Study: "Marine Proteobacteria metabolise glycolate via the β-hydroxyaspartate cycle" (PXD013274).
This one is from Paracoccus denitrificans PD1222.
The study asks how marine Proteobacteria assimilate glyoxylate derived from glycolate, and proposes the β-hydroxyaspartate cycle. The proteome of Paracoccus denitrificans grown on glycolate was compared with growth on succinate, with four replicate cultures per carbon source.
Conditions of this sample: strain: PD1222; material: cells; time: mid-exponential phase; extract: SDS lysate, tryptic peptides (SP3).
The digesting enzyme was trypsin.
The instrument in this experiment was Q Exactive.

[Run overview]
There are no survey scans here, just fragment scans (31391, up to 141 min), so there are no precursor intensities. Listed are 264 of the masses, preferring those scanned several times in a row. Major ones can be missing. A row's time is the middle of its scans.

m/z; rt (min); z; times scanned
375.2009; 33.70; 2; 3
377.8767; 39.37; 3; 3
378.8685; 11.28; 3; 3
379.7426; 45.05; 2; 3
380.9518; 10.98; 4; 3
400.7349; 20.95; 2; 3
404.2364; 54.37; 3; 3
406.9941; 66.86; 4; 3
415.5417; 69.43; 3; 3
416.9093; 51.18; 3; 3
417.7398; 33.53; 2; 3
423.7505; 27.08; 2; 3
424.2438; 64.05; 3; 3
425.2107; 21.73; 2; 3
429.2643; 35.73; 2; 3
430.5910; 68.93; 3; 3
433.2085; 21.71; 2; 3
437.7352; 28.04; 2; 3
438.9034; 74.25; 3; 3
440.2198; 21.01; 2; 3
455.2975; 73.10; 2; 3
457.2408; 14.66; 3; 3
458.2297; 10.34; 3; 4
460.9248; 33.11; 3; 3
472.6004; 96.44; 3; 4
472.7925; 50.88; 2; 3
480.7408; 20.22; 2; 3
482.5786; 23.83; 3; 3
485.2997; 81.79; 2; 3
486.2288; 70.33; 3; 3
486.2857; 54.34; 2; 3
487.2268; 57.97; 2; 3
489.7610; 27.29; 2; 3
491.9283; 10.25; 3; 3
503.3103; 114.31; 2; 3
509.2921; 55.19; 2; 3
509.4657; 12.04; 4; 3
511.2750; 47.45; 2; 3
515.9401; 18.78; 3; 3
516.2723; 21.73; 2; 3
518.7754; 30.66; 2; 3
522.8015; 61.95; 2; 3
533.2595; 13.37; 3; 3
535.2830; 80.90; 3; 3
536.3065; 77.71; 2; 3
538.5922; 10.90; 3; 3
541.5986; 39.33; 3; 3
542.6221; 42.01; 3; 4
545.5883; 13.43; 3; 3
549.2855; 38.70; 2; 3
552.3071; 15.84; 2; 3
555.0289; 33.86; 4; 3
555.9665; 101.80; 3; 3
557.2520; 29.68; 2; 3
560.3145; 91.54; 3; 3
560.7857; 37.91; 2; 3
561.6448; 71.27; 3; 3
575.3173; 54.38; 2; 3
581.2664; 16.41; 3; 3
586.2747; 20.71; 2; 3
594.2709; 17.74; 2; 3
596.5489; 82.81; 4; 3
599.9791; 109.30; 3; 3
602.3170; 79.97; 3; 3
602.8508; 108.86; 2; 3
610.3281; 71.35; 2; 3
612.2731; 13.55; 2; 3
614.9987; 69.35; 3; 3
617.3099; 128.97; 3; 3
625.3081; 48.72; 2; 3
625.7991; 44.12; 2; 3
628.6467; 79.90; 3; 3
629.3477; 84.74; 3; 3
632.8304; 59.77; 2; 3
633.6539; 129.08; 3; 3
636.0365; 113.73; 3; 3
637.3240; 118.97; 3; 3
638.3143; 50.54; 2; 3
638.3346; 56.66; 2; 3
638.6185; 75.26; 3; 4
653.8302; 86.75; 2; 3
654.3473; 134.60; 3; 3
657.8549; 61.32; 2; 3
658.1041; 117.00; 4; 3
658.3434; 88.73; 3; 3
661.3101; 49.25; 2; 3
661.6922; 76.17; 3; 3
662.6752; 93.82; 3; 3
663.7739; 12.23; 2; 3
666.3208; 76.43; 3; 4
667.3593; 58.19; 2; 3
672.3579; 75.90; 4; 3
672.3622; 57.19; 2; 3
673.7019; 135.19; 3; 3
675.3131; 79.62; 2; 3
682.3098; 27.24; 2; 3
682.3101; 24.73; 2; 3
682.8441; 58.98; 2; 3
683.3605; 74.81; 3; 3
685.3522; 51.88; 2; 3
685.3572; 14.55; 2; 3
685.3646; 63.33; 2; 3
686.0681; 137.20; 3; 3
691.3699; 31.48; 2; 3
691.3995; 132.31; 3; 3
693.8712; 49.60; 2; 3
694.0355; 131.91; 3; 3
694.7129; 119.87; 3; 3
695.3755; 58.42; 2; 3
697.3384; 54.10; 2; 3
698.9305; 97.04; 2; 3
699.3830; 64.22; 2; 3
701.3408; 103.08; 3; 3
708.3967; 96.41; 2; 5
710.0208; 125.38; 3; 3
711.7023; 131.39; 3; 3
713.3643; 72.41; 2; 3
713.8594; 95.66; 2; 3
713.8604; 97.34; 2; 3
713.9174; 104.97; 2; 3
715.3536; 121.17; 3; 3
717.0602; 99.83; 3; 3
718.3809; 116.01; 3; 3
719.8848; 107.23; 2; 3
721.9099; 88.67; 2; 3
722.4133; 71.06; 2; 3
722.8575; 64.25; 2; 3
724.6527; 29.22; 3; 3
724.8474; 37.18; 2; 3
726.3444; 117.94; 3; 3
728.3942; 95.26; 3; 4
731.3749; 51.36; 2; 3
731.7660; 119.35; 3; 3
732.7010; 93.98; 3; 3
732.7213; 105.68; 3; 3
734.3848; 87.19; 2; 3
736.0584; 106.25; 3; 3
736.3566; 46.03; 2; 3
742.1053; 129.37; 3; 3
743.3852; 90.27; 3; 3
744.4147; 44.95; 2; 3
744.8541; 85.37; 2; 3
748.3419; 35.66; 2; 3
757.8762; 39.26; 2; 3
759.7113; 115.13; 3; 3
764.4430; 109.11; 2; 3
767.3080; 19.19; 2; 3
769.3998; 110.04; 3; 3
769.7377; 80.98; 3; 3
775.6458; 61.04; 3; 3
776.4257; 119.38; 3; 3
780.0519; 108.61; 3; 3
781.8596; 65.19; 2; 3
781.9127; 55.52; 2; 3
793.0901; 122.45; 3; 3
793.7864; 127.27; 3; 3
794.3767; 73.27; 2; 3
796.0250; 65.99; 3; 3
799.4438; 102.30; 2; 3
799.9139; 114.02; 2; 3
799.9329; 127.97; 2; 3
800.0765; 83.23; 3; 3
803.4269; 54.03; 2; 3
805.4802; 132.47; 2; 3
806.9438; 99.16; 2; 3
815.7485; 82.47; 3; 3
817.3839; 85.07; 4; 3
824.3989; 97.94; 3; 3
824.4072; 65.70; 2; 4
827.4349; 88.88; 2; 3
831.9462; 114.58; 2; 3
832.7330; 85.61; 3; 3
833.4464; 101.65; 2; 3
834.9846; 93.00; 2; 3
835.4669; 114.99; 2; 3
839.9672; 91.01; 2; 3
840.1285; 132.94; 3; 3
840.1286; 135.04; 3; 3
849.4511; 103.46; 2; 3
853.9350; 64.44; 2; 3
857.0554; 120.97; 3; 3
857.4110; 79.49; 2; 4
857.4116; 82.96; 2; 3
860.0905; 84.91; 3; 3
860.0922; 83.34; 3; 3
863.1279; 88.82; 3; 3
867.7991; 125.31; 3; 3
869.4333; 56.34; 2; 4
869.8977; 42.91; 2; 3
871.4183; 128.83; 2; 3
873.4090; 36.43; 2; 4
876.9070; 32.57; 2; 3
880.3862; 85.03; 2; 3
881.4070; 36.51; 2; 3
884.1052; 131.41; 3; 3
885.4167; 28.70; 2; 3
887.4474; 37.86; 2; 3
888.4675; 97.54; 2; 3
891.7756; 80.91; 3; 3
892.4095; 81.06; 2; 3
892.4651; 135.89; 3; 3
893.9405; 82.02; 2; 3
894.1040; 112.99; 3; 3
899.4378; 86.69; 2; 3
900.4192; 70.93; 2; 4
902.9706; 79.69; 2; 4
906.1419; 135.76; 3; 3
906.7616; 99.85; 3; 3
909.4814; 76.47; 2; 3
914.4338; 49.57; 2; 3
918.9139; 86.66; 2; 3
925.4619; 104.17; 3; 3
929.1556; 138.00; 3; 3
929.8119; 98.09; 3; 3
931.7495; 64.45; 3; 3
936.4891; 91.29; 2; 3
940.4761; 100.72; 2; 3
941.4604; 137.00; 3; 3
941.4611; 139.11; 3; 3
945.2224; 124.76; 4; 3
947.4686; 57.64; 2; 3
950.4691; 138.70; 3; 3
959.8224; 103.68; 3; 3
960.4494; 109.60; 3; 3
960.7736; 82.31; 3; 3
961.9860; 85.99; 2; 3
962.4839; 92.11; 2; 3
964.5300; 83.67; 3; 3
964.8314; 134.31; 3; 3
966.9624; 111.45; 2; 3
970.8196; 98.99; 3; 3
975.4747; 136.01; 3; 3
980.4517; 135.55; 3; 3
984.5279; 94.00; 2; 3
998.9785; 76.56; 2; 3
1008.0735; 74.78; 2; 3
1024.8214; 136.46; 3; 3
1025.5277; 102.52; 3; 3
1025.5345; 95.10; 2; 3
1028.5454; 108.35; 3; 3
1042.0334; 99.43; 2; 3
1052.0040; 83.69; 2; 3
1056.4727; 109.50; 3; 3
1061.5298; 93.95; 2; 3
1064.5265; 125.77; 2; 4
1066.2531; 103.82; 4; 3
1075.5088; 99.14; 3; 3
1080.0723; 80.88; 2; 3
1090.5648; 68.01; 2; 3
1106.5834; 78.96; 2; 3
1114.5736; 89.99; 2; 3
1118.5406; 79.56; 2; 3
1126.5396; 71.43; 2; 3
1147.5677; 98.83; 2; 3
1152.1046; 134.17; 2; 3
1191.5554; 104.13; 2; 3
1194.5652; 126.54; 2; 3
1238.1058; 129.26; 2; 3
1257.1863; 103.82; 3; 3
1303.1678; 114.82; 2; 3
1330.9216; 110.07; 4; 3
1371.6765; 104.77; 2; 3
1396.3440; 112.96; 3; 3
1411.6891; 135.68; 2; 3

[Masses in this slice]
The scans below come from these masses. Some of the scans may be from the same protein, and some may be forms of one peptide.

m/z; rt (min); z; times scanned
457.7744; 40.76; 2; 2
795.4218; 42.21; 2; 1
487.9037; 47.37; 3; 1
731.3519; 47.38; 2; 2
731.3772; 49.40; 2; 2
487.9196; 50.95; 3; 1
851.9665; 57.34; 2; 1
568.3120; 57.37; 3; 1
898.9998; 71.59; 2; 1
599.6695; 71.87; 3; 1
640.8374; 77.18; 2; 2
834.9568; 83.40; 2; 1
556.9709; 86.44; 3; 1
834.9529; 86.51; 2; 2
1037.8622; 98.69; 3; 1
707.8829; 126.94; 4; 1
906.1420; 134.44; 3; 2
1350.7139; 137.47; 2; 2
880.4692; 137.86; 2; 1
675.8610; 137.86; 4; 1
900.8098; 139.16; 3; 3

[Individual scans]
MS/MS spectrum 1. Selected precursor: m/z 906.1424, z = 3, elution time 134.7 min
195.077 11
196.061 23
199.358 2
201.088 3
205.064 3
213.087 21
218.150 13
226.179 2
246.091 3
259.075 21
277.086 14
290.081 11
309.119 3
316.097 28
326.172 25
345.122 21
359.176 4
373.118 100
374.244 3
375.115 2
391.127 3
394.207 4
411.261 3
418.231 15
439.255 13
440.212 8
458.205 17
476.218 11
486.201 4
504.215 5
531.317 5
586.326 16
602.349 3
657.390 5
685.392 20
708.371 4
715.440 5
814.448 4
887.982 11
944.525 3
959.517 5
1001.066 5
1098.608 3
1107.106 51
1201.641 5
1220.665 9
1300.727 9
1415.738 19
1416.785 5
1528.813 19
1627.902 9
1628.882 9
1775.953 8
Possible peptides:
  EM(ox)GGLPDLLFVIDVNKEDLAIAEAK (99%)
From: Small ribosomal subunit protein uS2 (rpsB, A1B8E9)
What each peak is:
| m/z | ion |
|---|---|
| 218.150 | y2 |
| 418.231 | y4 |
| 531.317 | y5 |
| 602.349 | y6 |
| 715.440 | y7 |
| 959.517 | y9 |
| 1201.641 | y11 |
| 1300.727 | y12 |
| 1415.738 | y13 |
| 708.371 | y13^2 |
| 1528.813 | y14 |
| 1627.902 | y15 |
| 814.448 | y15^2 |
| 887.982 | y16^2 |
| 944.525 | y17^2 |
| 1001.066 | y18^2 |
| 1107.106 | y20^2 |
| 1220.665 | y23^2 |
| 277.086 | b2 |
| 391.127 | b4 |
| 504.215 | b5 |
| 1098.608 | y20-17^2 |
| 213.087 | b2-64 |
| 259.075 | b2-18 |
| 316.097 | b3-18 |
| 373.118 | b4-18 |
| 440.212 | b5-64 |
| 486.201 | b5-18 |
| 476.218 | a5 |
| 201.088 | int. AE |
| 205.064 | int. M(ox)G |
| 326.172 | int. LPD |
| 374.244 | int. LLF |
| 439.255 | int. LPDL |
| 586.326 | int. PDLLF |
| 685.392 | int. PDLLFV |

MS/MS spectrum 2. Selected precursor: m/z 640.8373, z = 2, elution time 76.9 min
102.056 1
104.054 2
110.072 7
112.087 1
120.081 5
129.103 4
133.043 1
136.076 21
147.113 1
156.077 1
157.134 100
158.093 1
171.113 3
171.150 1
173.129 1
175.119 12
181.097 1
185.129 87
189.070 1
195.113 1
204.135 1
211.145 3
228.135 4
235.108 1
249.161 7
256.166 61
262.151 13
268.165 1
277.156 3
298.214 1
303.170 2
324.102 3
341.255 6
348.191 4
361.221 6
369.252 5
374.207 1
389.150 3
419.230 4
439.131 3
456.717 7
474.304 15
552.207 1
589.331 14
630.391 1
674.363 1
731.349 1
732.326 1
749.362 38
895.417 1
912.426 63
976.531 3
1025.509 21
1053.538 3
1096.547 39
Possible peptides:
  AIALYC(cam)DLVSR (99%)
From: Small ribosomal subunit protein uS2 (rpsB, A1B8E9)
What each peak is:
| m/z | ion |
|---|---|
| 175.119 | y1 |
| 262.151 | y2 |
| 361.221 | y3 |
| 474.304 | y4 |
| 589.331 | y5 |
| 749.362 | y6 |
| 912.426 | y7 |
| 456.717 | y7^2 |
| 1025.509 | y8 |
| 1096.547 | y9 |
| 185.129 | b2 |
| 256.166 | b3 |
| 369.252 | b4 |
| 158.093 | y1-17 |
| 731.349 | y6-18 |
| 157.134 | a2 |
| 341.255 | a4 |
| 249.161 | int. LY-28 |
| 277.156 | int. LY |
| 298.214 | int. IAL |
| 324.102 | int. YC(cam) |
| 348.191 | int. ALY |
| 389.150 | int. C(cam)DL |
| 439.131 | int. YC(cam)D |
| 112.087 | imm(R-17) |
| 133.043 | imm(C(cam)) |
| 136.076 | imm(Y) |

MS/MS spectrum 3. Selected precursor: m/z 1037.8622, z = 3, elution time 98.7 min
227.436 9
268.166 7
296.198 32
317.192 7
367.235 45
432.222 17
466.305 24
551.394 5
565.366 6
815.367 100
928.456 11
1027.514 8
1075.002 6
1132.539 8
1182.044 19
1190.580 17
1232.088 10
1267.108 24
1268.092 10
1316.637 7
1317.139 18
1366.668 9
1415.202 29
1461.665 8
Possible peptides:
  LGIPVVAVVDTNC(cam)SPKGVDYVIPGNDDAAR (90%)
From: Small ribosomal subunit protein uS2 (rpsB, A1B8E9)
What each peak is:
| m/z | ion |
|---|---|
| 317.192 | y3 |
| 432.222 | y4 |
| 815.367 | y8 |
| 928.456 | y9 |
| 1027.514 | y10 |
| 1190.580 | y11 |
| 1075.002 | y20^2 |
| 1182.044 | y22^2 |
| 1267.108 | y24^2 |
| 1316.637 | y25^2 |
| 268.166 | int. GIP |
| 296.198 | int. PVV |
| 367.235 | int. GIPV |
| 466.305 | int. PVVAV |
| 565.366 | int. PVVAVV |
| 1317.139 | y25^2 13C |

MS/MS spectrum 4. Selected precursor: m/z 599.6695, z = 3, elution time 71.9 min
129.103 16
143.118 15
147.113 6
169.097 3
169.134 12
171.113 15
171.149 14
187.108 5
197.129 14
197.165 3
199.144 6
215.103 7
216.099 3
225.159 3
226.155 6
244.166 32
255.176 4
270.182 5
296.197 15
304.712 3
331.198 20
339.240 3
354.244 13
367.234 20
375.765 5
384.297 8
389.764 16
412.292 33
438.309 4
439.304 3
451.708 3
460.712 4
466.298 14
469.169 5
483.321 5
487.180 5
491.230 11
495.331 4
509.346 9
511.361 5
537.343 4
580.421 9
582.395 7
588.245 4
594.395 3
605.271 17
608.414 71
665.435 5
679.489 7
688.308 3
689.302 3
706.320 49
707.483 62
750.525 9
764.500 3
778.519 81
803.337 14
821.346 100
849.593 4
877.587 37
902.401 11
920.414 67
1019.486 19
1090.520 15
Possible peptides:
  KLGIPVVAVVDTNC(cam)SPK (99%)
From: Small ribosomal subunit protein uS2 (rpsB, A1B8E9)
What each peak is:
| m/z | ion |
|---|---|
| 147.113 | y1 |
| 244.166 | y2 |
| 331.198 | y3 |
| 491.230 | y4 |
| 605.271 | y5 |
| 706.320 | y6 |
| 821.346 | y7 |
| 920.414 | y8 |
| 460.712 | y8^2 |
| 1019.486 | y9 |
| 1090.520 | y10 |
| 412.292 | b4 |
| 509.346 | b5 |
| 255.176 | b5^2 |
| 608.414 | b6 |
| 304.712 | b6^2 |
| 707.483 | b7 |
| 354.244 | b7^2 |
| 778.519 | b8 |
| 389.764 | b8^2 |
| 877.587 | b9 |
| 129.103 | y1-18 |
| 226.155 | y2-18 |
| 588.245 | y5-17 |
| 688.308 | y6-18 |
| 803.337 | y7-18 |
| 902.401 | y8-18 |
| 451.708 | y8-18^2 |
| 225.159 | b2-17 |
| 296.197 | b6-17^2 |
| 537.343 | b11-18^2 |
| 384.297 | a4 |
| 580.421 | a6 |
| 679.489 | a7 |
| 750.525 | a8 |
| 849.593 | a9 |
| 143.118 | int. LG-28 |
| 169.134 | int. PV-28 |
| 171.113 | int. LG |
| 171.149 | int. VV-28 |
| 187.108 | int. VD-28 |
| 197.129 | int. PV |
| 199.144 | int. VV |
| 215.103 | int. VD |
| 216.099 | int. TN |
| 270.182 | int. VVA |
| 367.234 | int. GIPV |

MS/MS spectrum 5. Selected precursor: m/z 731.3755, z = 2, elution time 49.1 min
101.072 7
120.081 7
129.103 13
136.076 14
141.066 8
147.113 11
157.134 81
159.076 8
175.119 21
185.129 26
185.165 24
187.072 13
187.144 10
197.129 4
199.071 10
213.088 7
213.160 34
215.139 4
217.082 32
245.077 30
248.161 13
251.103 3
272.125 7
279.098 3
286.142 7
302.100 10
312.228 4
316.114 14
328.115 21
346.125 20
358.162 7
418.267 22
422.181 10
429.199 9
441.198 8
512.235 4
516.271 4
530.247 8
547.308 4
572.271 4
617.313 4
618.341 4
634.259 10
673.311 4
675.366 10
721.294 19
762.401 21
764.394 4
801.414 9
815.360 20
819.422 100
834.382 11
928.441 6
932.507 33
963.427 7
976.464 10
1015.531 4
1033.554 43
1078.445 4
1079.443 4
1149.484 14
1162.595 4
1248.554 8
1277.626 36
Possible peptides:
  ALDETLGSGAEGLTK (99%)
From: Small ribosomal subunit protein uS2 (rpsB, A1B8E9)
What each peak is:
| m/z | ion |
|---|---|
| 147.113 | y1 |
| 248.161 | y2 |
| 418.267 | y4 |
| 547.308 | y5 |
| 618.341 | y6 |
| 675.366 | y7 |
| 762.401 | y8 |
| 819.422 | y9 |
| 932.507 | y10 |
| 1033.554 | y11 |
| 1162.595 | y12 |
| 1277.626 | y13 |
| 185.129 | b2 |
| 429.199 | b4 |
| 530.247 | b5 |
| 129.103 | y1-18 |
| 801.414 | y9-18 |
| 512.235 | b5-18 |
| 157.134 | a2 |
| 159.076 | int. EG-28 |
| 187.072 | int. EG |
| 187.144 | int. TL-28 |
| 197.129 | int. TL-18 |
| 215.139 | int. TL |
| 217.082 | int. DE-28 |
| 245.077 | int. DE |
| 328.115 | int. DET-18 |
| 346.125 | int. DET |
| 358.162 | int. LDE |
Probable second peptide in the scan: LVVADEISPDSC(cam)R, charge 2, m/z 730.86; its peaks: y1 175.119, b2 213.160, b3 312.228, y3 422.181, y5 634.259, y6 721.294, y7 834.382, y8 963.427, y9 1078.445, y10 1149.484, y11 1248.554

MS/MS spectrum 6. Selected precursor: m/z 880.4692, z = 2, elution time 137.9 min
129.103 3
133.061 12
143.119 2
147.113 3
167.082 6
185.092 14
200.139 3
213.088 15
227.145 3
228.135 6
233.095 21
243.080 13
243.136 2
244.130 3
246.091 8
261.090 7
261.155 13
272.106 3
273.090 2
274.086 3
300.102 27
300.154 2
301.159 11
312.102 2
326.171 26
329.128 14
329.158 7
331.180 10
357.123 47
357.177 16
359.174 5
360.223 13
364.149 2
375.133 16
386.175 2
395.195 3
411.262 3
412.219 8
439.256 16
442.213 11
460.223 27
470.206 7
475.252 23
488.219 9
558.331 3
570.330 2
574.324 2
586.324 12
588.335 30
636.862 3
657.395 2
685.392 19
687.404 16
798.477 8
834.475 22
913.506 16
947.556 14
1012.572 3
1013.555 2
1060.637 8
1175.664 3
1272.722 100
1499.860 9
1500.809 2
Possible peptides:
  EMGGLPDLLFVIDVNK (65%)
  EMGGLPDLIFVIDVNK (35%)
From: Small ribosomal subunit protein uS2 (rpsB, A1B8E9)
What each peak is under the best match:
| m/z | ion |
|---|---|
| 147.113 | y1 |
| 261.155 | y2 |
| 360.223 | y3 |
| 475.252 | y4 |
| 588.335 | y5 |
| 687.404 | y6 |
| 834.475 | y7 |
| 947.556 | y8 |
| 1060.637 | y9 |
| 1175.664 | y10 |
| 1272.722 | y11 |
| 636.862 | y11^2 |
| 1499.860 | y14 |
| 261.090 | b2 |
| 375.133 | b4 |
| 488.219 | b5 |
| 129.103 | y1-18 |
| 244.130 | y2-17 |
| 570.330 | y5-18 |
| 243.080 | b2-18 |
| 300.102 | b3-18 |
| 357.123 | b4-18 |
| 470.206 | b5-18 |
| 233.095 | a2 |
| 460.223 | a5 |
| 185.092 | int. PD-28 |
| 213.088 | int. PD |
| 228.135 | int. GGL |
| 246.091 | int. MGG |
| 326.171 | int. LPD |
| 359.174 | int. MGGL |
| 439.256 | int. LPDL |
| 586.324 | int. PDLLF |
| 685.392 | int. PDLLFV |

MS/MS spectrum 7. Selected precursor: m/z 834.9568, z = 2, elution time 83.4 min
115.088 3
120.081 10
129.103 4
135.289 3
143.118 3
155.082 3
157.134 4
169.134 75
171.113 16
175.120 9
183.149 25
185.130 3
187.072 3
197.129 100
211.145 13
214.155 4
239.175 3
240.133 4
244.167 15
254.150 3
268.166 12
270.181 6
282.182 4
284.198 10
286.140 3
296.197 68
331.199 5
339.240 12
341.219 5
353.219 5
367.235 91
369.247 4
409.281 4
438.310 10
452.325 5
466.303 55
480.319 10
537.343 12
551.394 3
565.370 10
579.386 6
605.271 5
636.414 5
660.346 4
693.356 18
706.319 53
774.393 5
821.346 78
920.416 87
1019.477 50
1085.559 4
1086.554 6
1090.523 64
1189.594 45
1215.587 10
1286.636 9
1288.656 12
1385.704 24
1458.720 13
Compared with scan 4, this peptide measures about 128.09 Da lighter. The peaks in common include scan 4's y2, y3, y5, y6, y7, y8, y9 and y10. Shifted by that mass: scan 4's b4 to 284.198 (b3 here), b6 to 480.319 (b5 here), b7 to 579.386 (b6 here).
Possible peptides:
  LGIPVVAVVDTNC(cam)SPK (99%)
From: Small ribosomal subunit protein uS2 (rpsB, A1B8E9)
What each peak is:
| m/z | ion |
|---|---|
| 244.167 | y2 |
| 331.199 | y3 |
| 605.271 | y5 |
| 706.319 | y6 |
| 821.346 | y7 |
| 920.416 | y8 |
| 1019.477 | y9 |
| 1090.523 | y10 |
| 1189.594 | y11 |
| 1288.656 | y12 |
| 1385.704 | y13 |
| 693.356 | y13^2 |
| 171.113 | b2 |
| 284.198 | b3 |
| 480.319 | b5 |
| 579.386 | b6 |
| 129.103 | y1-18 |
| 143.118 | a2 |
| 452.325 | a5 |
| 551.394 | a6 |
| 169.134 | int. PV-28 |
| 183.149 | int. IP-28 |
| 197.129 | int. PV |
| 211.145 | int. IP |
| 268.166 | int. GIP |
| 270.181 | int. VVA |
| 296.197 | int. PVV |
| 367.235 | int. GIPV |
| 409.281 | int. IPVV |
| 466.303 | int. PVVAV |
| 565.370 | int. PVVAVV |

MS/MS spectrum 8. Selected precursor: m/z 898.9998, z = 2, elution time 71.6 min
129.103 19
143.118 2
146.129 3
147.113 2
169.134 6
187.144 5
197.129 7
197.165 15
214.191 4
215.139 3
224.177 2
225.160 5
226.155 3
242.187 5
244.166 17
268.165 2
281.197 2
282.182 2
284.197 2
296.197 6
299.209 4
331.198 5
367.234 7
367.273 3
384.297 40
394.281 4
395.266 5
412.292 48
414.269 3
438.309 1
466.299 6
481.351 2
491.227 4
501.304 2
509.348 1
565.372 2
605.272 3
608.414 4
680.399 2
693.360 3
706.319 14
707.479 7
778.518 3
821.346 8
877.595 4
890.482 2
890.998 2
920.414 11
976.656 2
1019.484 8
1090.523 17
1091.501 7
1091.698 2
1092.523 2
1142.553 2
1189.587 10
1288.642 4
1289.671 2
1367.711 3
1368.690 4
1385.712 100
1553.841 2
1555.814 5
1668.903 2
The same neutral mass as scan 4, at another charge and at about the same time. The peaks in common include that scan's y3, y4, y5, y6, y7, y8, y9 and y10.
Possible peptides:
  KLGIPVVAVVDTNC(cam)SPK (99%)
From: Small ribosomal subunit protein uS2 (rpsB, A1B8E9)
What each peak is:
| m/z | ion |
|---|---|
| 147.113 | y1 |
| 244.166 | y2 |
| 331.198 | y3 |
| 491.227 | y4 |
| 605.272 | y5 |
| 706.319 | y6 |
| 821.346 | y7 |
| 920.414 | y8 |
| 1019.484 | y9 |
| 1090.523 | y10 |
| 1189.587 | y11 |
| 1385.712 | y13 |
| 693.360 | y13^2 |
| 1555.814 | y15 |
| 1668.903 | y16 |
| 242.187 | b2 |
| 299.209 | b3 |
| 412.292 | b4 |
| 509.348 | b5 |
| 608.414 | b6 |
| 707.479 | b7 |
| 778.518 | b8 |
| 877.595 | b9 |
| 976.656 | b10 |
| 1553.841 | b15 |
| 129.103 | y1-18 |
| 226.155 | y2-18 |
| 1367.711 | y13-18 |
| 1368.690 | y13-17 |
| 224.177 | b2-18 |
| 225.160 | b2-17 |
| 281.197 | b3-18 |
| 282.182 | b3-17 |
| 394.281 | b4-18 |
| 395.266 | b4-17 |
| 214.191 | a2 |
| 384.297 | a4 |
| 481.351 | a5 |
| 890.482 | precursor-17^2 |
| 169.134 | int. PV-28 |
| 197.129 | int. PV |
| 268.165 | int. GIP |
| 284.197 | int. LGI |
| 296.197 | int. PVV |
| 367.234 | int. GIPV |
| 565.372 | int. PVVAVV |

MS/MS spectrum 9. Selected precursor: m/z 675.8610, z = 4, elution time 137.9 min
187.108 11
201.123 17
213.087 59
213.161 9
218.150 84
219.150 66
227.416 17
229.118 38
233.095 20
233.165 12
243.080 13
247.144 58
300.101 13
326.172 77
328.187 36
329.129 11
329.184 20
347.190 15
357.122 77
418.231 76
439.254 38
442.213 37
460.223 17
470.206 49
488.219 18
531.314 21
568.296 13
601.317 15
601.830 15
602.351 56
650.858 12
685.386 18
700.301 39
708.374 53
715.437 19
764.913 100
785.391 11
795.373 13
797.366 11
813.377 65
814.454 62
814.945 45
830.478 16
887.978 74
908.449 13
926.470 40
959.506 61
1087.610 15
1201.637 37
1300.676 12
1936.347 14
Against scan 1, this peptide measures about 15.99 Da lighter. The peaks in common include that scan's y5, y6, y7, y9, y11, y13^2, y15^2 and y16^2. Moved by the same mass: that scan's b5 to 488.219.
Possible peptides:
  EMGGLPDLLFVIDVNKEDLAIAEAK (99%)
From: Small ribosomal subunit protein uS2 (rpsB, A1B8E9)
What each peak is:
| m/z | ion |
|---|---|
| 218.150 | y2 |
| 347.190 | y3 |
| 418.231 | y4 |
| 531.314 | y5 |
| 602.351 | y6 |
| 715.437 | y7 |
| 830.478 | y8 |
| 959.506 | y9 |
| 1087.610 | y10 |
| 1201.637 | y11 |
| 601.317 | y11^2 |
| 650.858 | y12^2 |
| 708.374 | y13^2 |
| 764.913 | y14^2 |
| 814.454 | y15^2 |
| 887.978 | y16^2 |
| 488.219 | b5 |
| 700.301 | b7 |
| 813.377 | b8 |
| 926.470 | b9 |
| 201.123 | y2-17 |
| 329.184 | y3-18 |
| 243.080 | b2-18 |
| 300.101 | b3-18 |
| 357.122 | b4-18 |
| 470.206 | b5-18 |
| 795.373 | b8-18 |
| 908.449 | b9-18 |
| 233.095 | a2 |
| 460.223 | a5 |
| 785.391 | a8 |
| 213.087 | int. PD |
| 213.161 | int. VI |
| 219.150 | int. FV-28 |
| 229.118 | int. DL |
| 247.144 | int. FV |
| 326.172 | int. LPD |
| 328.187 | int. VID |
| 439.254 | int. LPDL |

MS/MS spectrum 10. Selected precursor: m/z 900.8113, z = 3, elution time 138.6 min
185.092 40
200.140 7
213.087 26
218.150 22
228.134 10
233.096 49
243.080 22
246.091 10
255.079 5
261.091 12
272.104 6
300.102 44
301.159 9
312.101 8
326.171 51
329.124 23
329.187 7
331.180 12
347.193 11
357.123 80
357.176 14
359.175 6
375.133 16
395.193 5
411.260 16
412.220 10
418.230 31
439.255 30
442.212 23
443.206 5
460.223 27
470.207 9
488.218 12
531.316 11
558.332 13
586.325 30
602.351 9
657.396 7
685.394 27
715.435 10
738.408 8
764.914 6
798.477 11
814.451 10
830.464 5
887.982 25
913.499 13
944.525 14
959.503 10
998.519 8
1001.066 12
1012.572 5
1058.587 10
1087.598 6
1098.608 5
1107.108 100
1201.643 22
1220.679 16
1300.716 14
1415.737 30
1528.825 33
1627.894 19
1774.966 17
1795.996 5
Same neutral mass as scan 9, at another charge. Recurring here: scan 9's y7, y8, y9, y10, y11, y14^2, y15^2 and y16^2.
Possible peptides:
  EMGGLPDLLFVIDVNKEDLAIAEAK (99%)
From: Small ribosomal subunit protein uS2 (rpsB, A1B8E9)
What each peak is:
| m/z | ion |
|---|---|
| 218.150 | y2 |
| 347.193 | y3 |
| 418.230 | y4 |
| 531.316 | y5 |
| 602.351 | y6 |
| 715.435 | y7 |
| 830.464 | y8 |
| 959.503 | y9 |
| 1087.598 | y10 |
| 1201.643 | y11 |
| 1300.716 | y12 |
| 1415.737 | y13 |
| 1528.825 | y14 |
| 764.914 | y14^2 |
| 1627.894 | y15 |
| 814.451 | y15^2 |
| 1774.966 | y16 |
| 887.982 | y16^2 |
| 944.525 | y17^2 |
| 1001.066 | y18^2 |
| 1058.587 | y19^2 |
| 1107.108 | y20^2 |
| 1220.679 | y23^2 |
| 261.091 | b2 |
| 375.133 | b4 |
| 488.218 | b5 |
| 200.140 | y2-18 |
| 243.080 | b2-18 |
| 300.102 | b3-18 |
| 357.123 | b4-18 |
| 470.207 | b5-18 |
| 233.096 | a2 |
| 460.223 | a5 |
| 185.092 | int. PD-28 |
| 213.087 | int. PD |
| 228.134 | int. GGL |
| 246.091 | int. MGG |
| 326.171 | int. LPD |
| 359.175 | int. MGGL |
| 439.255 | int. LPDL |
| 586.325 | int. PDLLF |
| 685.394 | int. PDLLFV |

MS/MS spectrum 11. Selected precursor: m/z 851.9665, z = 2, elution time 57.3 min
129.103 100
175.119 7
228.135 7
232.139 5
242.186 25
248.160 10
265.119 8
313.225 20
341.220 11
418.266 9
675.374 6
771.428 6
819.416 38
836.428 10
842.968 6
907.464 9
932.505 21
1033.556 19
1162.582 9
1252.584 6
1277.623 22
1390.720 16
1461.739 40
Against scan 5, this peptide measures about 241.18 Da heavier. The peaks in common include scan 5's y2, y4, y7, y9, y10, y11, y12 and y13. Shifted by that mass: scan 5's b5 to 771.428 (b7 here).
Possible peptides:
  LKALDETLGSGAEGLTK (99%)
From: Small ribosomal subunit protein uS2 (rpsB, A1B8E9)
What each peak is:
| m/z | ion |
|---|---|
| 248.160 | y2 |
| 418.266 | y4 |
| 675.374 | y7 |
| 819.416 | y9 |
| 932.505 | y10 |
| 1033.556 | y11 |
| 1162.582 | y12 |
| 1277.623 | y13 |
| 1390.720 | y14 |
| 1461.739 | y15 |
| 242.186 | b2 |
| 313.225 | b3 |
| 771.428 | b7 |
| 129.103 | y1-18 |
| 842.968 | precursor-18^2 |

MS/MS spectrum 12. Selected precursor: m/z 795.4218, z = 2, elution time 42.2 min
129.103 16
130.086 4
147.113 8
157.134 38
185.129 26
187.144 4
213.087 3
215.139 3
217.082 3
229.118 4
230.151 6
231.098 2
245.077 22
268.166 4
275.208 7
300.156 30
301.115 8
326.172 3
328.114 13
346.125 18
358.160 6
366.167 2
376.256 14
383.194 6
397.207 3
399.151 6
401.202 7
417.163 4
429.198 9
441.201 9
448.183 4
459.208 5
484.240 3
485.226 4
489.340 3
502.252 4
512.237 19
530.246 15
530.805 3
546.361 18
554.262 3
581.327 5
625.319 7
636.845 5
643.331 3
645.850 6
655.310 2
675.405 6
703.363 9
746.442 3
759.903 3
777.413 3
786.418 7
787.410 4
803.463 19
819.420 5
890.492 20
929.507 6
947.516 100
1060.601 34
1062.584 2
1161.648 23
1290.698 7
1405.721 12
Against scan 5, the neutral mass is about 128.09 Da heavier. Recurring here: that scan's b2, b4, b5 and y1. Shifted by that mass: scan 5's y2 to 376.256 (y3 here), y4 to 546.361 (y5 here), y5 to 675.405 (y6 here), y6 to 746.442 (y7 here), y7 to 803.463 (y8 here).
Possible peptides:
  ALDETLGSGAEGLTKK (99%)
From: Small ribosomal subunit protein uS2 (rpsB, A1B8E9)
What each peak is:
| m/z | ion |
|---|---|
| 147.113 | y1 |
| 275.208 | y2 |
| 376.256 | y3 |
| 489.340 | y4 |
| 546.361 | y5 |
| 675.405 | y6 |
| 746.442 | y7 |
| 803.463 | y8 |
| 890.492 | y9 |
| 947.516 | y10 |
| 1060.601 | y11 |
| 530.805 | y11^2 |
| 1161.648 | y12 |
| 581.327 | y12^2 |
| 1290.698 | y13 |
| 645.850 | y13^2 |
| 1405.721 | y14 |
| 703.363 | y14^2 |
| 759.903 | y15^2 |
| 185.129 | b2 |
| 300.156 | b3 |
| 429.198 | b4 |
| 530.246 | b5 |
| 643.331 | b6 |
| 129.103 | y1-18 |
| 130.086 | y1-17 |
| 929.507 | y10-18 |
| 636.845 | y13-18^2 |
| 512.237 | b5-18 |
| 625.319 | b6-18 |
| 157.134 | a2 |
| 401.202 | a4 |
| 502.252 | a5 |
| 786.418 | precursor-18^2 |
| 187.144 | int. TL-28 |
| 213.087 | int. ET-18 |
| 215.139 | int. TL |
| 217.082 | int. DE-28 |
| 229.118 | int. LD |
| 230.151 | int. TK |
| 231.098 | int. ET |
| 245.077 | int. DE |
| 328.114 | int. DET-18 |
| 346.125 | int. DET |
| 358.160 | int. LDE |
| 459.208 | int. LDET |

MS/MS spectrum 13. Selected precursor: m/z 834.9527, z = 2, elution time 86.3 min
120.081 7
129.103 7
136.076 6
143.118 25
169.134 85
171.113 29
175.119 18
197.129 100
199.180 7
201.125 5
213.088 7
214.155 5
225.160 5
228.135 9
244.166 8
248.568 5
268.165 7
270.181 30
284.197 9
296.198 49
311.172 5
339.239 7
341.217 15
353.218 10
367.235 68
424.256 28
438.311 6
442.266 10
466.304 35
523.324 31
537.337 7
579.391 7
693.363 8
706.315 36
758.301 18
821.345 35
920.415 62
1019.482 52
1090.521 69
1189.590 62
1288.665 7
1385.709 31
Same precursor as scan 7, but 3 min later. Shared peaks include scan 7's y7, y8, y9, y10, y11, y12, y13 and y13^2.
Possible peptides:
  LGIPVVAVVDTNC(cam)SPK (99%)
From: Small ribosomal subunit protein uS2 (rpsB, A1B8E9)
What each peak is:
| m/z | ion |
|---|---|
| 244.166 | y2 |
| 706.315 | y6 |
| 821.345 | y7 |
| 920.415 | y8 |
| 1019.482 | y9 |
| 1090.521 | y10 |
| 1189.590 | y11 |
| 1288.665 | y12 |
| 1385.709 | y13 |
| 693.363 | y13^2 |
| 171.113 | b2 |
| 284.197 | b3 |
| 579.391 | b6 |
| 129.103 | y1-18 |
| 143.118 | a2 |
| 169.134 | int. PV-28 |
| 197.129 | int. PV |
| 268.165 | int. GIP |
| 270.181 | int. VVA |
| 296.198 | int. PVV |
| 367.235 | int. GIPV |
| 466.304 | int. PVVAV |

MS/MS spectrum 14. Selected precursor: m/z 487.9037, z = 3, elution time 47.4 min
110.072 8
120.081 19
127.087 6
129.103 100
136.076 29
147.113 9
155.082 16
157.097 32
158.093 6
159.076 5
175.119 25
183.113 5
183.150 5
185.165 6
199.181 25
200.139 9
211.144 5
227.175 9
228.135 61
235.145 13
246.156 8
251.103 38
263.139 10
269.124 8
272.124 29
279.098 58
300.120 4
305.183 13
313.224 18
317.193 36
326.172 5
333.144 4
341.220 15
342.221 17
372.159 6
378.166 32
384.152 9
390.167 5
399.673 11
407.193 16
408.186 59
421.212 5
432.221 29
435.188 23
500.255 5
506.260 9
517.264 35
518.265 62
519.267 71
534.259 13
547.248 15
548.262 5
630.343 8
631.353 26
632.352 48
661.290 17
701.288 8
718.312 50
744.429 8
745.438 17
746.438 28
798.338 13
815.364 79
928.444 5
Relative to scan 3, the neutral mass is about 1649.88 Da lighter. The peaks in common include that scan's y3, y4, y8 and y9.
Possible peptides:
  GVDYVIPGNDDAAR (99%)
From: Small ribosomal subunit protein uS2 (rpsB, A1B8E9)
What each peak is:
| m/z | ion |
|---|---|
| 175.119 | y1 |
| 246.156 | y2 |
| 317.193 | y3 |
| 432.221 | y4 |
| 547.248 | y5 |
| 661.290 | y6 |
| 718.312 | y7 |
| 815.364 | y8 |
| 408.186 | y8^2 |
| 928.444 | y9 |
| 157.097 | b2 |
| 272.124 | b3 |
| 435.188 | b4 |
| 534.259 | b5 |
| 158.093 | y1-17 |
| 701.288 | y7-17 |
| 798.338 | y8-17 |
| 399.673 | y8-17^2 |
| 129.103 | a2 |
| 407.193 | a4 |
| 506.260 | a5 |
| 127.087 | int. PG-28 |
| 155.082 | int. PG |
| 183.150 | int. IP-28 |
| 211.144 | int. IP |
| 235.145 | int. YV-28 |
| 251.103 | int. DY-28 |
| 263.139 | int. YV |
| 269.124 | int. PGN |
| 279.098 | int. DY |
| 378.166 | int. VDY |
| 384.152 | int. PGND |
| 136.076 | imm(Y) |

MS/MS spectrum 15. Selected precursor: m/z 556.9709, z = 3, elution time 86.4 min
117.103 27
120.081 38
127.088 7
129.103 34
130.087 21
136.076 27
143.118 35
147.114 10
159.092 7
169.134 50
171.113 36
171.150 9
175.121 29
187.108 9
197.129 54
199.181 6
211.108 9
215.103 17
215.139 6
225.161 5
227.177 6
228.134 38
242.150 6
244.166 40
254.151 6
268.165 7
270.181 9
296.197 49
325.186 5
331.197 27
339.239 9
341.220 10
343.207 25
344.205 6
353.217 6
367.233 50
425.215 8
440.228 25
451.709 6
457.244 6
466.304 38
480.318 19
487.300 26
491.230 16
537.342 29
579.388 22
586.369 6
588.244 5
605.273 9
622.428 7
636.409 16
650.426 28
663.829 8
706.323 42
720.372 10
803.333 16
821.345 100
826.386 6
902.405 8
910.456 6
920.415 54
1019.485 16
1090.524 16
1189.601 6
Same neutral mass as scan 13, in a different charge state and at about the same time. Recurring here: that scan's b6, y2, y6, y7, y8, y9, y10 and y11.
Possible peptides:
  LGIPVVAVVDTNC(cam)SPK (99%)
From: Small ribosomal subunit protein uS2 (rpsB, A1B8E9)
What each peak is:
| m/z | ion |
|---|---|
| 147.114 | y1 |
| 244.166 | y2 |
| 331.197 | y3 |
| 491.230 | y4 |
| 605.273 | y5 |
| 706.323 | y6 |
| 821.345 | y7 |
| 920.415 | y8 |
| 1019.485 | y9 |
| 1090.524 | y10 |
| 1189.601 | y11 |
| 171.113 | b2 |
| 480.318 | b5 |
| 579.388 | b6 |
| 650.426 | b7 |
| 129.103 | y1-18 |
| 130.087 | y1-17 |
| 588.244 | y5-17 |
| 803.333 | y7-18 |
| 902.405 | y8-18 |
| 451.709 | y8-18^2 |
| 143.118 | a2 |
| 622.428 | a7 |
| 169.134 | int. PV-28 |
| 187.108 | int. VD-28 |
| 197.129 | int. PV |
| 215.103 | int. VD |
| 268.165 | int. GIP |
| 270.181 | int. VVA |
| 296.197 | int. PVV |
| 367.233 | int. GIPV |
| 466.304 | int. PVVAV |

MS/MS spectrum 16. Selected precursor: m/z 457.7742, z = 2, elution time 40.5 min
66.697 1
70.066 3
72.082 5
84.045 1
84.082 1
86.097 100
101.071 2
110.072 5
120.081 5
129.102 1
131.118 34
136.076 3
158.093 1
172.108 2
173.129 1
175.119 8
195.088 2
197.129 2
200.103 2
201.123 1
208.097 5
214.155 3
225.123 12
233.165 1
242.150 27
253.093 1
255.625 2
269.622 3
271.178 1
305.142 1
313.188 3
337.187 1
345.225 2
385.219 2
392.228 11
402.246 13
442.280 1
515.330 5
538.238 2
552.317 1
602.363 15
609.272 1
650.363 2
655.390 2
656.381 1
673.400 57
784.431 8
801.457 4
Possible peptides:
  LQASLGGIR (99%)
From: Small ribosomal subunit protein uS2 (rpsB, A1B8E9)
What each peak is:
| m/z | ion |
|---|---|
| 175.119 | y1 |
| 345.225 | y3 |
| 402.246 | y4 |
| 515.330 | y5 |
| 602.363 | y6 |
| 673.400 | y7 |
| 801.457 | y8 |
| 242.150 | b2 |
| 313.188 | b3 |
| 158.093 | y1-17 |
| 271.178 | y2-17 |
| 385.219 | y4-17 |
| 655.390 | y7-18 |
| 784.431 | y8-17 |
| 392.228 | y8-18^2 |
| 225.123 | b2-17 |
| 552.317 | b6-18 |
| 214.155 | a2 |
| 172.108 | int. QA-28 |
| 173.129 | int. SL-28 |
| 200.103 | int. QA |
| 201.123 | int. SL |
| 84.045 | imm(Q-17) |
| 86.097 | imm(L/I) |
| 101.071 | imm(Q) |

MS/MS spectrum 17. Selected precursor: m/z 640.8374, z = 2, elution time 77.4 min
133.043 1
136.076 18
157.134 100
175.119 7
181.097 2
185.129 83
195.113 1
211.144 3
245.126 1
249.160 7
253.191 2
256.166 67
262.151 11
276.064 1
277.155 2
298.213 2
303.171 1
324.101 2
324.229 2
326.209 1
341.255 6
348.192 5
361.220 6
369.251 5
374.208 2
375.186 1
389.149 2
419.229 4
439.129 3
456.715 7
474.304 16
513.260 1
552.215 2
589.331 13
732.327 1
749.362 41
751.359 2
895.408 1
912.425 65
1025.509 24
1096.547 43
Same precursor as scan 2. Recurring here: that scan's y3, y4, y5, y6, y7, y7^2, y8 and y9.
Possible peptides:
  AIALYC(cam)DLVSR (99%)
From: Small ribosomal subunit protein uS2 (rpsB, A1B8E9)
What each peak is:
| m/z | ion |
|---|---|
| 175.119 | y1 |
| 262.151 | y2 |
| 361.220 | y3 |
| 474.304 | y4 |
| 589.331 | y5 |
| 749.362 | y6 |
| 375.186 | y6^2 |
| 912.425 | y7 |
| 456.715 | y7^2 |
| 1025.509 | y8 |
| 513.260 | y8^2 |
| 1096.547 | y9 |
| 185.129 | b2 |
| 256.166 | b3 |
| 369.251 | b4 |
| 245.126 | y2-17 |
| 157.134 | a2 |
| 341.255 | a4 |
| 249.160 | int. LY-28 |
| 276.064 | int. C(cam)D |
| 277.155 | int. LY |
| 298.213 | int. IAL |
| 324.101 | int. YC(cam) |
| 348.192 | int. ALY |
| 389.149 | int. C(cam)DL |
| 439.129 | int. YC(cam)D |
| 552.215 | int. LYC(cam)D |
| 133.043 | imm(C(cam)) |
| 136.076 | imm(Y) |

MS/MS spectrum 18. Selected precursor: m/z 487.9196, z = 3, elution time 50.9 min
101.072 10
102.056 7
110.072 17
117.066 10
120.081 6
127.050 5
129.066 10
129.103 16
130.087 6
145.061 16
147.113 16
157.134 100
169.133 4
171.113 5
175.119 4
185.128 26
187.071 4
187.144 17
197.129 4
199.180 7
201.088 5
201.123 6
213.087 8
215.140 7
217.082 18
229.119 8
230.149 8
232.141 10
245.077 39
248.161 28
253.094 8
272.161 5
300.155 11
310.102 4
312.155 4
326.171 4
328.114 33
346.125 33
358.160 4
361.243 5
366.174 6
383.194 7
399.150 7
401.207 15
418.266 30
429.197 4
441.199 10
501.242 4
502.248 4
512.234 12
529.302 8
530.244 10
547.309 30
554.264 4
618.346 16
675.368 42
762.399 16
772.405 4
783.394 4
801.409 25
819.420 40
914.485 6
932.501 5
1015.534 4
The same neutral mass as scan 5, at another charge, but 2 min later. The peaks in common include that scan's y2, y4, y5, y6, y7, y8, y9 and y10.
Possible peptides:
  ALDETLGSGAEGLTK (99%)
From: Small ribosomal subunit protein uS2 (rpsB, A1B8E9)
What each peak is:
| m/z | ion |
|---|---|
| 147.113 | y1 |
| 248.161 | y2 |
| 361.243 | y3 |
| 418.266 | y4 |
| 547.309 | y5 |
| 618.346 | y6 |
| 675.368 | y7 |
| 762.399 | y8 |
| 819.420 | y9 |
| 932.501 | y10 |
| 185.128 | b2 |
| 300.155 | b3 |
| 429.197 | b4 |
| 530.244 | b5 |
| 129.103 | y1-18 |
| 130.087 | y1-17 |
| 230.149 | y2-18 |
| 201.123 | y4-17^2 |
| 529.302 | y5-18 |
| 801.409 | y9-18 |
| 401.207 | y9-18^2 |
| 1015.534 | y11-18 |
| 512.234 | b5-18 |
| 157.134 | a2 |
| 272.161 | a3 |
| 502.248 | a5 |
| 101.072 | int. GA-28 |
| 117.066 | int. GS-28 |
| 127.050 | int. GS-18 |
| 129.066 | int. GA |
| 145.061 | int. GS |
| 171.113 | int. LG |
| 187.071 | int. EG |
| 187.144 | int. TL-28 |
| 197.129 | int. TL-18 |
| 201.088 | int. AE |
| 215.140 | int. TL |
| 217.082 | int. DE-28 |
| 229.119 | int. LD |
| 245.077 | int. DE |
| 328.114 | int. DET-18 |
| 346.125 | int. DET |
| 358.160 | int. LDE |
| 102.056 | imm(E) |

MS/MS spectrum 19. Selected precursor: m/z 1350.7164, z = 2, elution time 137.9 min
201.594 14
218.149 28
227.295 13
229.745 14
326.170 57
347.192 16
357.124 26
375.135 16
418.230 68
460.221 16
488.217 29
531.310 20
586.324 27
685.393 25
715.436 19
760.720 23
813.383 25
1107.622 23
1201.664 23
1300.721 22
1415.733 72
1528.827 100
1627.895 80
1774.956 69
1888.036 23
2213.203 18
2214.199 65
The same neutral mass as scan 9, at another charge and at about the same time. Shared peaks include that scan's b5, b8, y2, y3, y4, y5 and y7.
Possible peptides:
  EMGGLPDLLFVIDVNKEDLAIAEAK (99%)
From: Small ribosomal subunit protein uS2 (rpsB, A1B8E9)
What each peak is:
| m/z | ion |
|---|---|
| 218.149 | y2 |
| 347.192 | y3 |
| 418.230 | y4 |
| 531.310 | y5 |
| 715.436 | y7 |
| 1300.721 | y12 |
| 1415.733 | y13 |
| 1528.827 | y14 |
| 1627.895 | y15 |
| 1774.956 | y16 |
| 1888.036 | y17 |
| 2213.203 | y20 |
| 375.135 | b4 |
| 488.217 | b5 |
| 813.383 | b8 |
| 357.124 | b4-18 |
| 460.221 | a5 |
| 326.170 | int. LPD |
| 586.324 | int. PDLLF |
| 685.393 | int. PDLLFV |

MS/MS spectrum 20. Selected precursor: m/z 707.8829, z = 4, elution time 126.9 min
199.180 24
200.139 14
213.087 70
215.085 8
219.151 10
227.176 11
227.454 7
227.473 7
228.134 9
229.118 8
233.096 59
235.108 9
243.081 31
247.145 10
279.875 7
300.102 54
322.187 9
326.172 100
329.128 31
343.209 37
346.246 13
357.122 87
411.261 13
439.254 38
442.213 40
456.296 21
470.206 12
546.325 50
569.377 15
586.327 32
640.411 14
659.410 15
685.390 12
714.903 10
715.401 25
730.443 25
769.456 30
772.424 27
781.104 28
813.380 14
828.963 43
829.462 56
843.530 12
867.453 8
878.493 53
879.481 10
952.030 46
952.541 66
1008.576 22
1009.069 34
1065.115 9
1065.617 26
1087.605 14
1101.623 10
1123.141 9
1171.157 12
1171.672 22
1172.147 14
Against scan 19, this peptide measures about 128.08 Da heavier. Shared peaks include scan 19's b8. Shifted by that mass: that scan's y4 to 546.325 (y5 here), y5 to 659.410 (y6 here), y7 to 843.530 (y8 here).
Possible peptides:
  EMGGLPDLLFVIDVNKEDLAIAEAKK (99%)
From: Small ribosomal subunit protein uS2 (rpsB, A1B8E9)
What each peak is:
| m/z | ion |
|---|---|
| 346.246 | y3 |
| 546.325 | y5 |
| 659.410 | y6 |
| 730.443 | y7 |
| 843.530 | y8 |
| 1087.605 | y10 |
| 714.903 | y13^2 |
| 772.424 | y14^2 |
| 828.963 | y15^2 |
| 878.493 | y16^2 |
| 952.030 | y17^2 |
| 1008.576 | y18^2 |
| 1065.115 | y19^2 |
| 1171.157 | y21^2 |
| 781.104 | y21^3 |
| 813.380 | b8 |
| 243.081 | b2-18 |
| 300.102 | b3-18 |
| 357.122 | b4-18 |
| 470.206 | b5-18 |
| 233.096 | a2 |
| 199.180 | int. LL-28 |
| 200.139 | int. AK |
| 213.087 | int. PD |
| 219.151 | int. FV-28 |
| 227.176 | int. LL |
| 228.134 | int. GGL |
| 229.118 | int. DL |
| 247.145 | int. FV |
| 326.172 | int. LPD |
| 439.254 | int. LPDL |
| 586.327 | int. PDLLF |
| 685.390 | int. PDLLFV |
| 829.462 | y15^2 13C |
| 1009.069 | y18^2 13C |

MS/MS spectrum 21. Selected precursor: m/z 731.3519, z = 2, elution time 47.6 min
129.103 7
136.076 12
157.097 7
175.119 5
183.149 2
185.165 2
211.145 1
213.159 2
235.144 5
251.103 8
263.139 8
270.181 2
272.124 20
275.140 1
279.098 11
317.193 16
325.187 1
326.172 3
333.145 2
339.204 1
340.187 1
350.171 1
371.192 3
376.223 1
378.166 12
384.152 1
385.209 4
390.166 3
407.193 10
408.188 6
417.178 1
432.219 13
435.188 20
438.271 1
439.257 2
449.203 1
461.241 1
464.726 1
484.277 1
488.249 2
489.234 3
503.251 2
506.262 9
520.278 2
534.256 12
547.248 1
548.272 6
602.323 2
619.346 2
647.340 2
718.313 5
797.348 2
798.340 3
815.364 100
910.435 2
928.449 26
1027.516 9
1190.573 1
Same neutral mass as scan 14, at another charge and at about the same time. The peaks in common include scan 14's y1, y3, y4, y5, y7, y8, y8^2 and y9.
Possible peptides:
  GVDYVIPGNDDAAR (99%)
From: Small ribosomal subunit protein uS2 (rpsB, A1B8E9)
What each peak is:
| m/z | ion |
|---|---|
| 175.119 | y1 |
| 317.193 | y3 |
| 432.219 | y4 |
| 547.248 | y5 |
| 718.313 | y7 |
| 815.364 | y8 |
| 408.188 | y8^2 |
| 928.449 | y9 |
| 464.726 | y9^2 |
| 1027.516 | y10 |
| 1190.573 | y11 |
| 157.097 | b2 |
| 272.124 | b3 |
| 435.188 | b4 |
| 534.256 | b5 |
| 647.340 | b6 |
| 797.348 | y8-18 |
| 798.340 | y8-17 |
| 910.435 | y9-18 |
| 417.178 | b4-18 |
| 129.103 | a2 |
| 407.193 | a4 |
| 506.262 | a5 |
| 619.346 | a6 |
| 183.149 | int. IP-28 |
| 185.165 | int. VI-28 |
| 211.145 | int. IP |
| 213.159 | int. VI |
| 235.144 | int. YV-28 |
| 251.103 | int. DY-28 |
| 263.139 | int. YV |
| 279.098 | int. DY |
| 376.223 | int. YVI |
| 378.166 | int. VDY |
| 384.152 | int. PGND |
| 136.076 | imm(Y) |

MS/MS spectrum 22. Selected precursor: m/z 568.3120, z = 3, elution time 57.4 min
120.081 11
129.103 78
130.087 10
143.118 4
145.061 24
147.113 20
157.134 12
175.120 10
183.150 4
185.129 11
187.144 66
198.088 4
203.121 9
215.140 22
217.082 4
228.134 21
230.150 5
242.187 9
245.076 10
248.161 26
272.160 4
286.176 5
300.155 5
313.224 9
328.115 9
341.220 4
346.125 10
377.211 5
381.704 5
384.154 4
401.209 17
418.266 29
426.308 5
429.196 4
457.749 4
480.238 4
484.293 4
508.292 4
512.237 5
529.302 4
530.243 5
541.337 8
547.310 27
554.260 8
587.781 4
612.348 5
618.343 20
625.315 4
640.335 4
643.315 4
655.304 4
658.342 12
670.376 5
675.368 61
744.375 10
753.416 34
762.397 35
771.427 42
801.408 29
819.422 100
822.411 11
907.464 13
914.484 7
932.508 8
Same neutral mass as scan 11, at another charge and at about the same time. Shared peaks include that scan's b2, b3, b7, y2, y4, y7, y9 and y10.
Possible peptides:
  LKALDETLGSGAEGLTK (99%)
From: Small ribosomal subunit protein uS2 (rpsB, A1B8E9)
What each peak is:
| m/z | ion |
|---|---|
| 147.113 | y1 |
| 248.161 | y2 |
| 418.266 | y4 |
| 547.310 | y5 |
| 618.343 | y6 |
| 675.368 | y7 |
| 762.397 | y8 |
| 381.704 | y8^2 |
| 819.422 | y9 |
| 932.508 | y10 |
| 242.187 | b2 |
| 313.224 | b3 |
| 426.308 | b4 |
| 541.337 | b5 |
| 670.376 | b6 |
| 771.427 | b7 |
| 129.103 | y1-18 |
| 130.087 | y1-17 |
| 230.150 | y2-18 |
| 529.302 | y5-18 |
| 658.342 | y7-17 |
| 801.408 | y9-18 |
| 401.209 | y9-18^2 |
| 457.749 | y10-18^2 |
| 753.416 | b7-18 |
| 377.211 | b7-18^2 |
| 145.061 | int. GS |
| 157.134 | int. AL-28 |
| 185.129 | int. AL |
| 187.144 | int. TL-28 |
| 215.140 | int. TL |
| 217.082 | int. DE-28 |
| 245.076 | int. DE |
| 272.160 | int. TLG |
| 300.155 | int. ALD |
| 328.115 | int. DET-18 |
| 346.125 | int. DET |
| 429.196 | int. ALDE |

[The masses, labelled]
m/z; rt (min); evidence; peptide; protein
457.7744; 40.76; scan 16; LQASLGGIR; rpsB
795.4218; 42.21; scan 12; ALDETLGSGAEGLTKK; rpsB
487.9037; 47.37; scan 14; GVDYVIPGNDDAAR; rpsB
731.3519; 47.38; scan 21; GVDYVIPGNDDAAR; rpsB
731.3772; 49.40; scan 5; ALDETLGSGAEGLTK; rpsB
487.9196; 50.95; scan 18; ALDETLGSGAEGLTK; rpsB
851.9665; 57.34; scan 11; LKALDETLGSGAEGLTK; rpsB
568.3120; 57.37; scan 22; LKALDETLGSGAEGLTK; rpsB
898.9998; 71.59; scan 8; KLGIPVVAVVDTNC(cam)SPK; rpsB
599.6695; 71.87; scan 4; KLGIPVVAVVDTNC(cam)SPK; rpsB
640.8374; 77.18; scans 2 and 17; AIALYC(cam)DLVSR; rpsB
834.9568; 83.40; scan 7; LGIPVVAVVDTNC(cam)SPK; rpsB
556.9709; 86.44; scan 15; LGIPVVAVVDTNC(cam)SPK; rpsB
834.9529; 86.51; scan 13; LGIPVVAVVDTNC(cam)SPK; rpsB
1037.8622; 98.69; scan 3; LGIPVVAVVDTNC(cam)SPKGVDYVIPGNDDAAR; rpsB
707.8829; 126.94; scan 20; EMGGLPDLLFVIDVNKEDLAIAEAKK; rpsB
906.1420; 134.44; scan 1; EM(ox)GGLPDLLFVIDVNKEDLAIAEAK; rpsB
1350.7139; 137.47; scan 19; EMGGLPDLLFVIDVNKEDLAIAEAK; rpsB
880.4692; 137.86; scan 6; EMGGLPDLLFVIDVNK (I or L uncertain); rpsB
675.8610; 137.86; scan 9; EMGGLPDLLFVIDVNKEDLAIAEAK; rpsB
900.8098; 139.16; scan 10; EMGGLPDLLFVIDVNKEDLAIAEAK; rpsB

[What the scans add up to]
- Scans 1, 2, 3, 4, 5, 6, 7, 8, 9, 10, 11, 12, 13, 14, 15, 16, 17, 18, 19, 20, 21 and 22: 12 peptides of Small ribosomal subunit protein uS2 (rpsB, A1B8E9). These scans cover residues 118-135 and 147-222 of its 261 residues.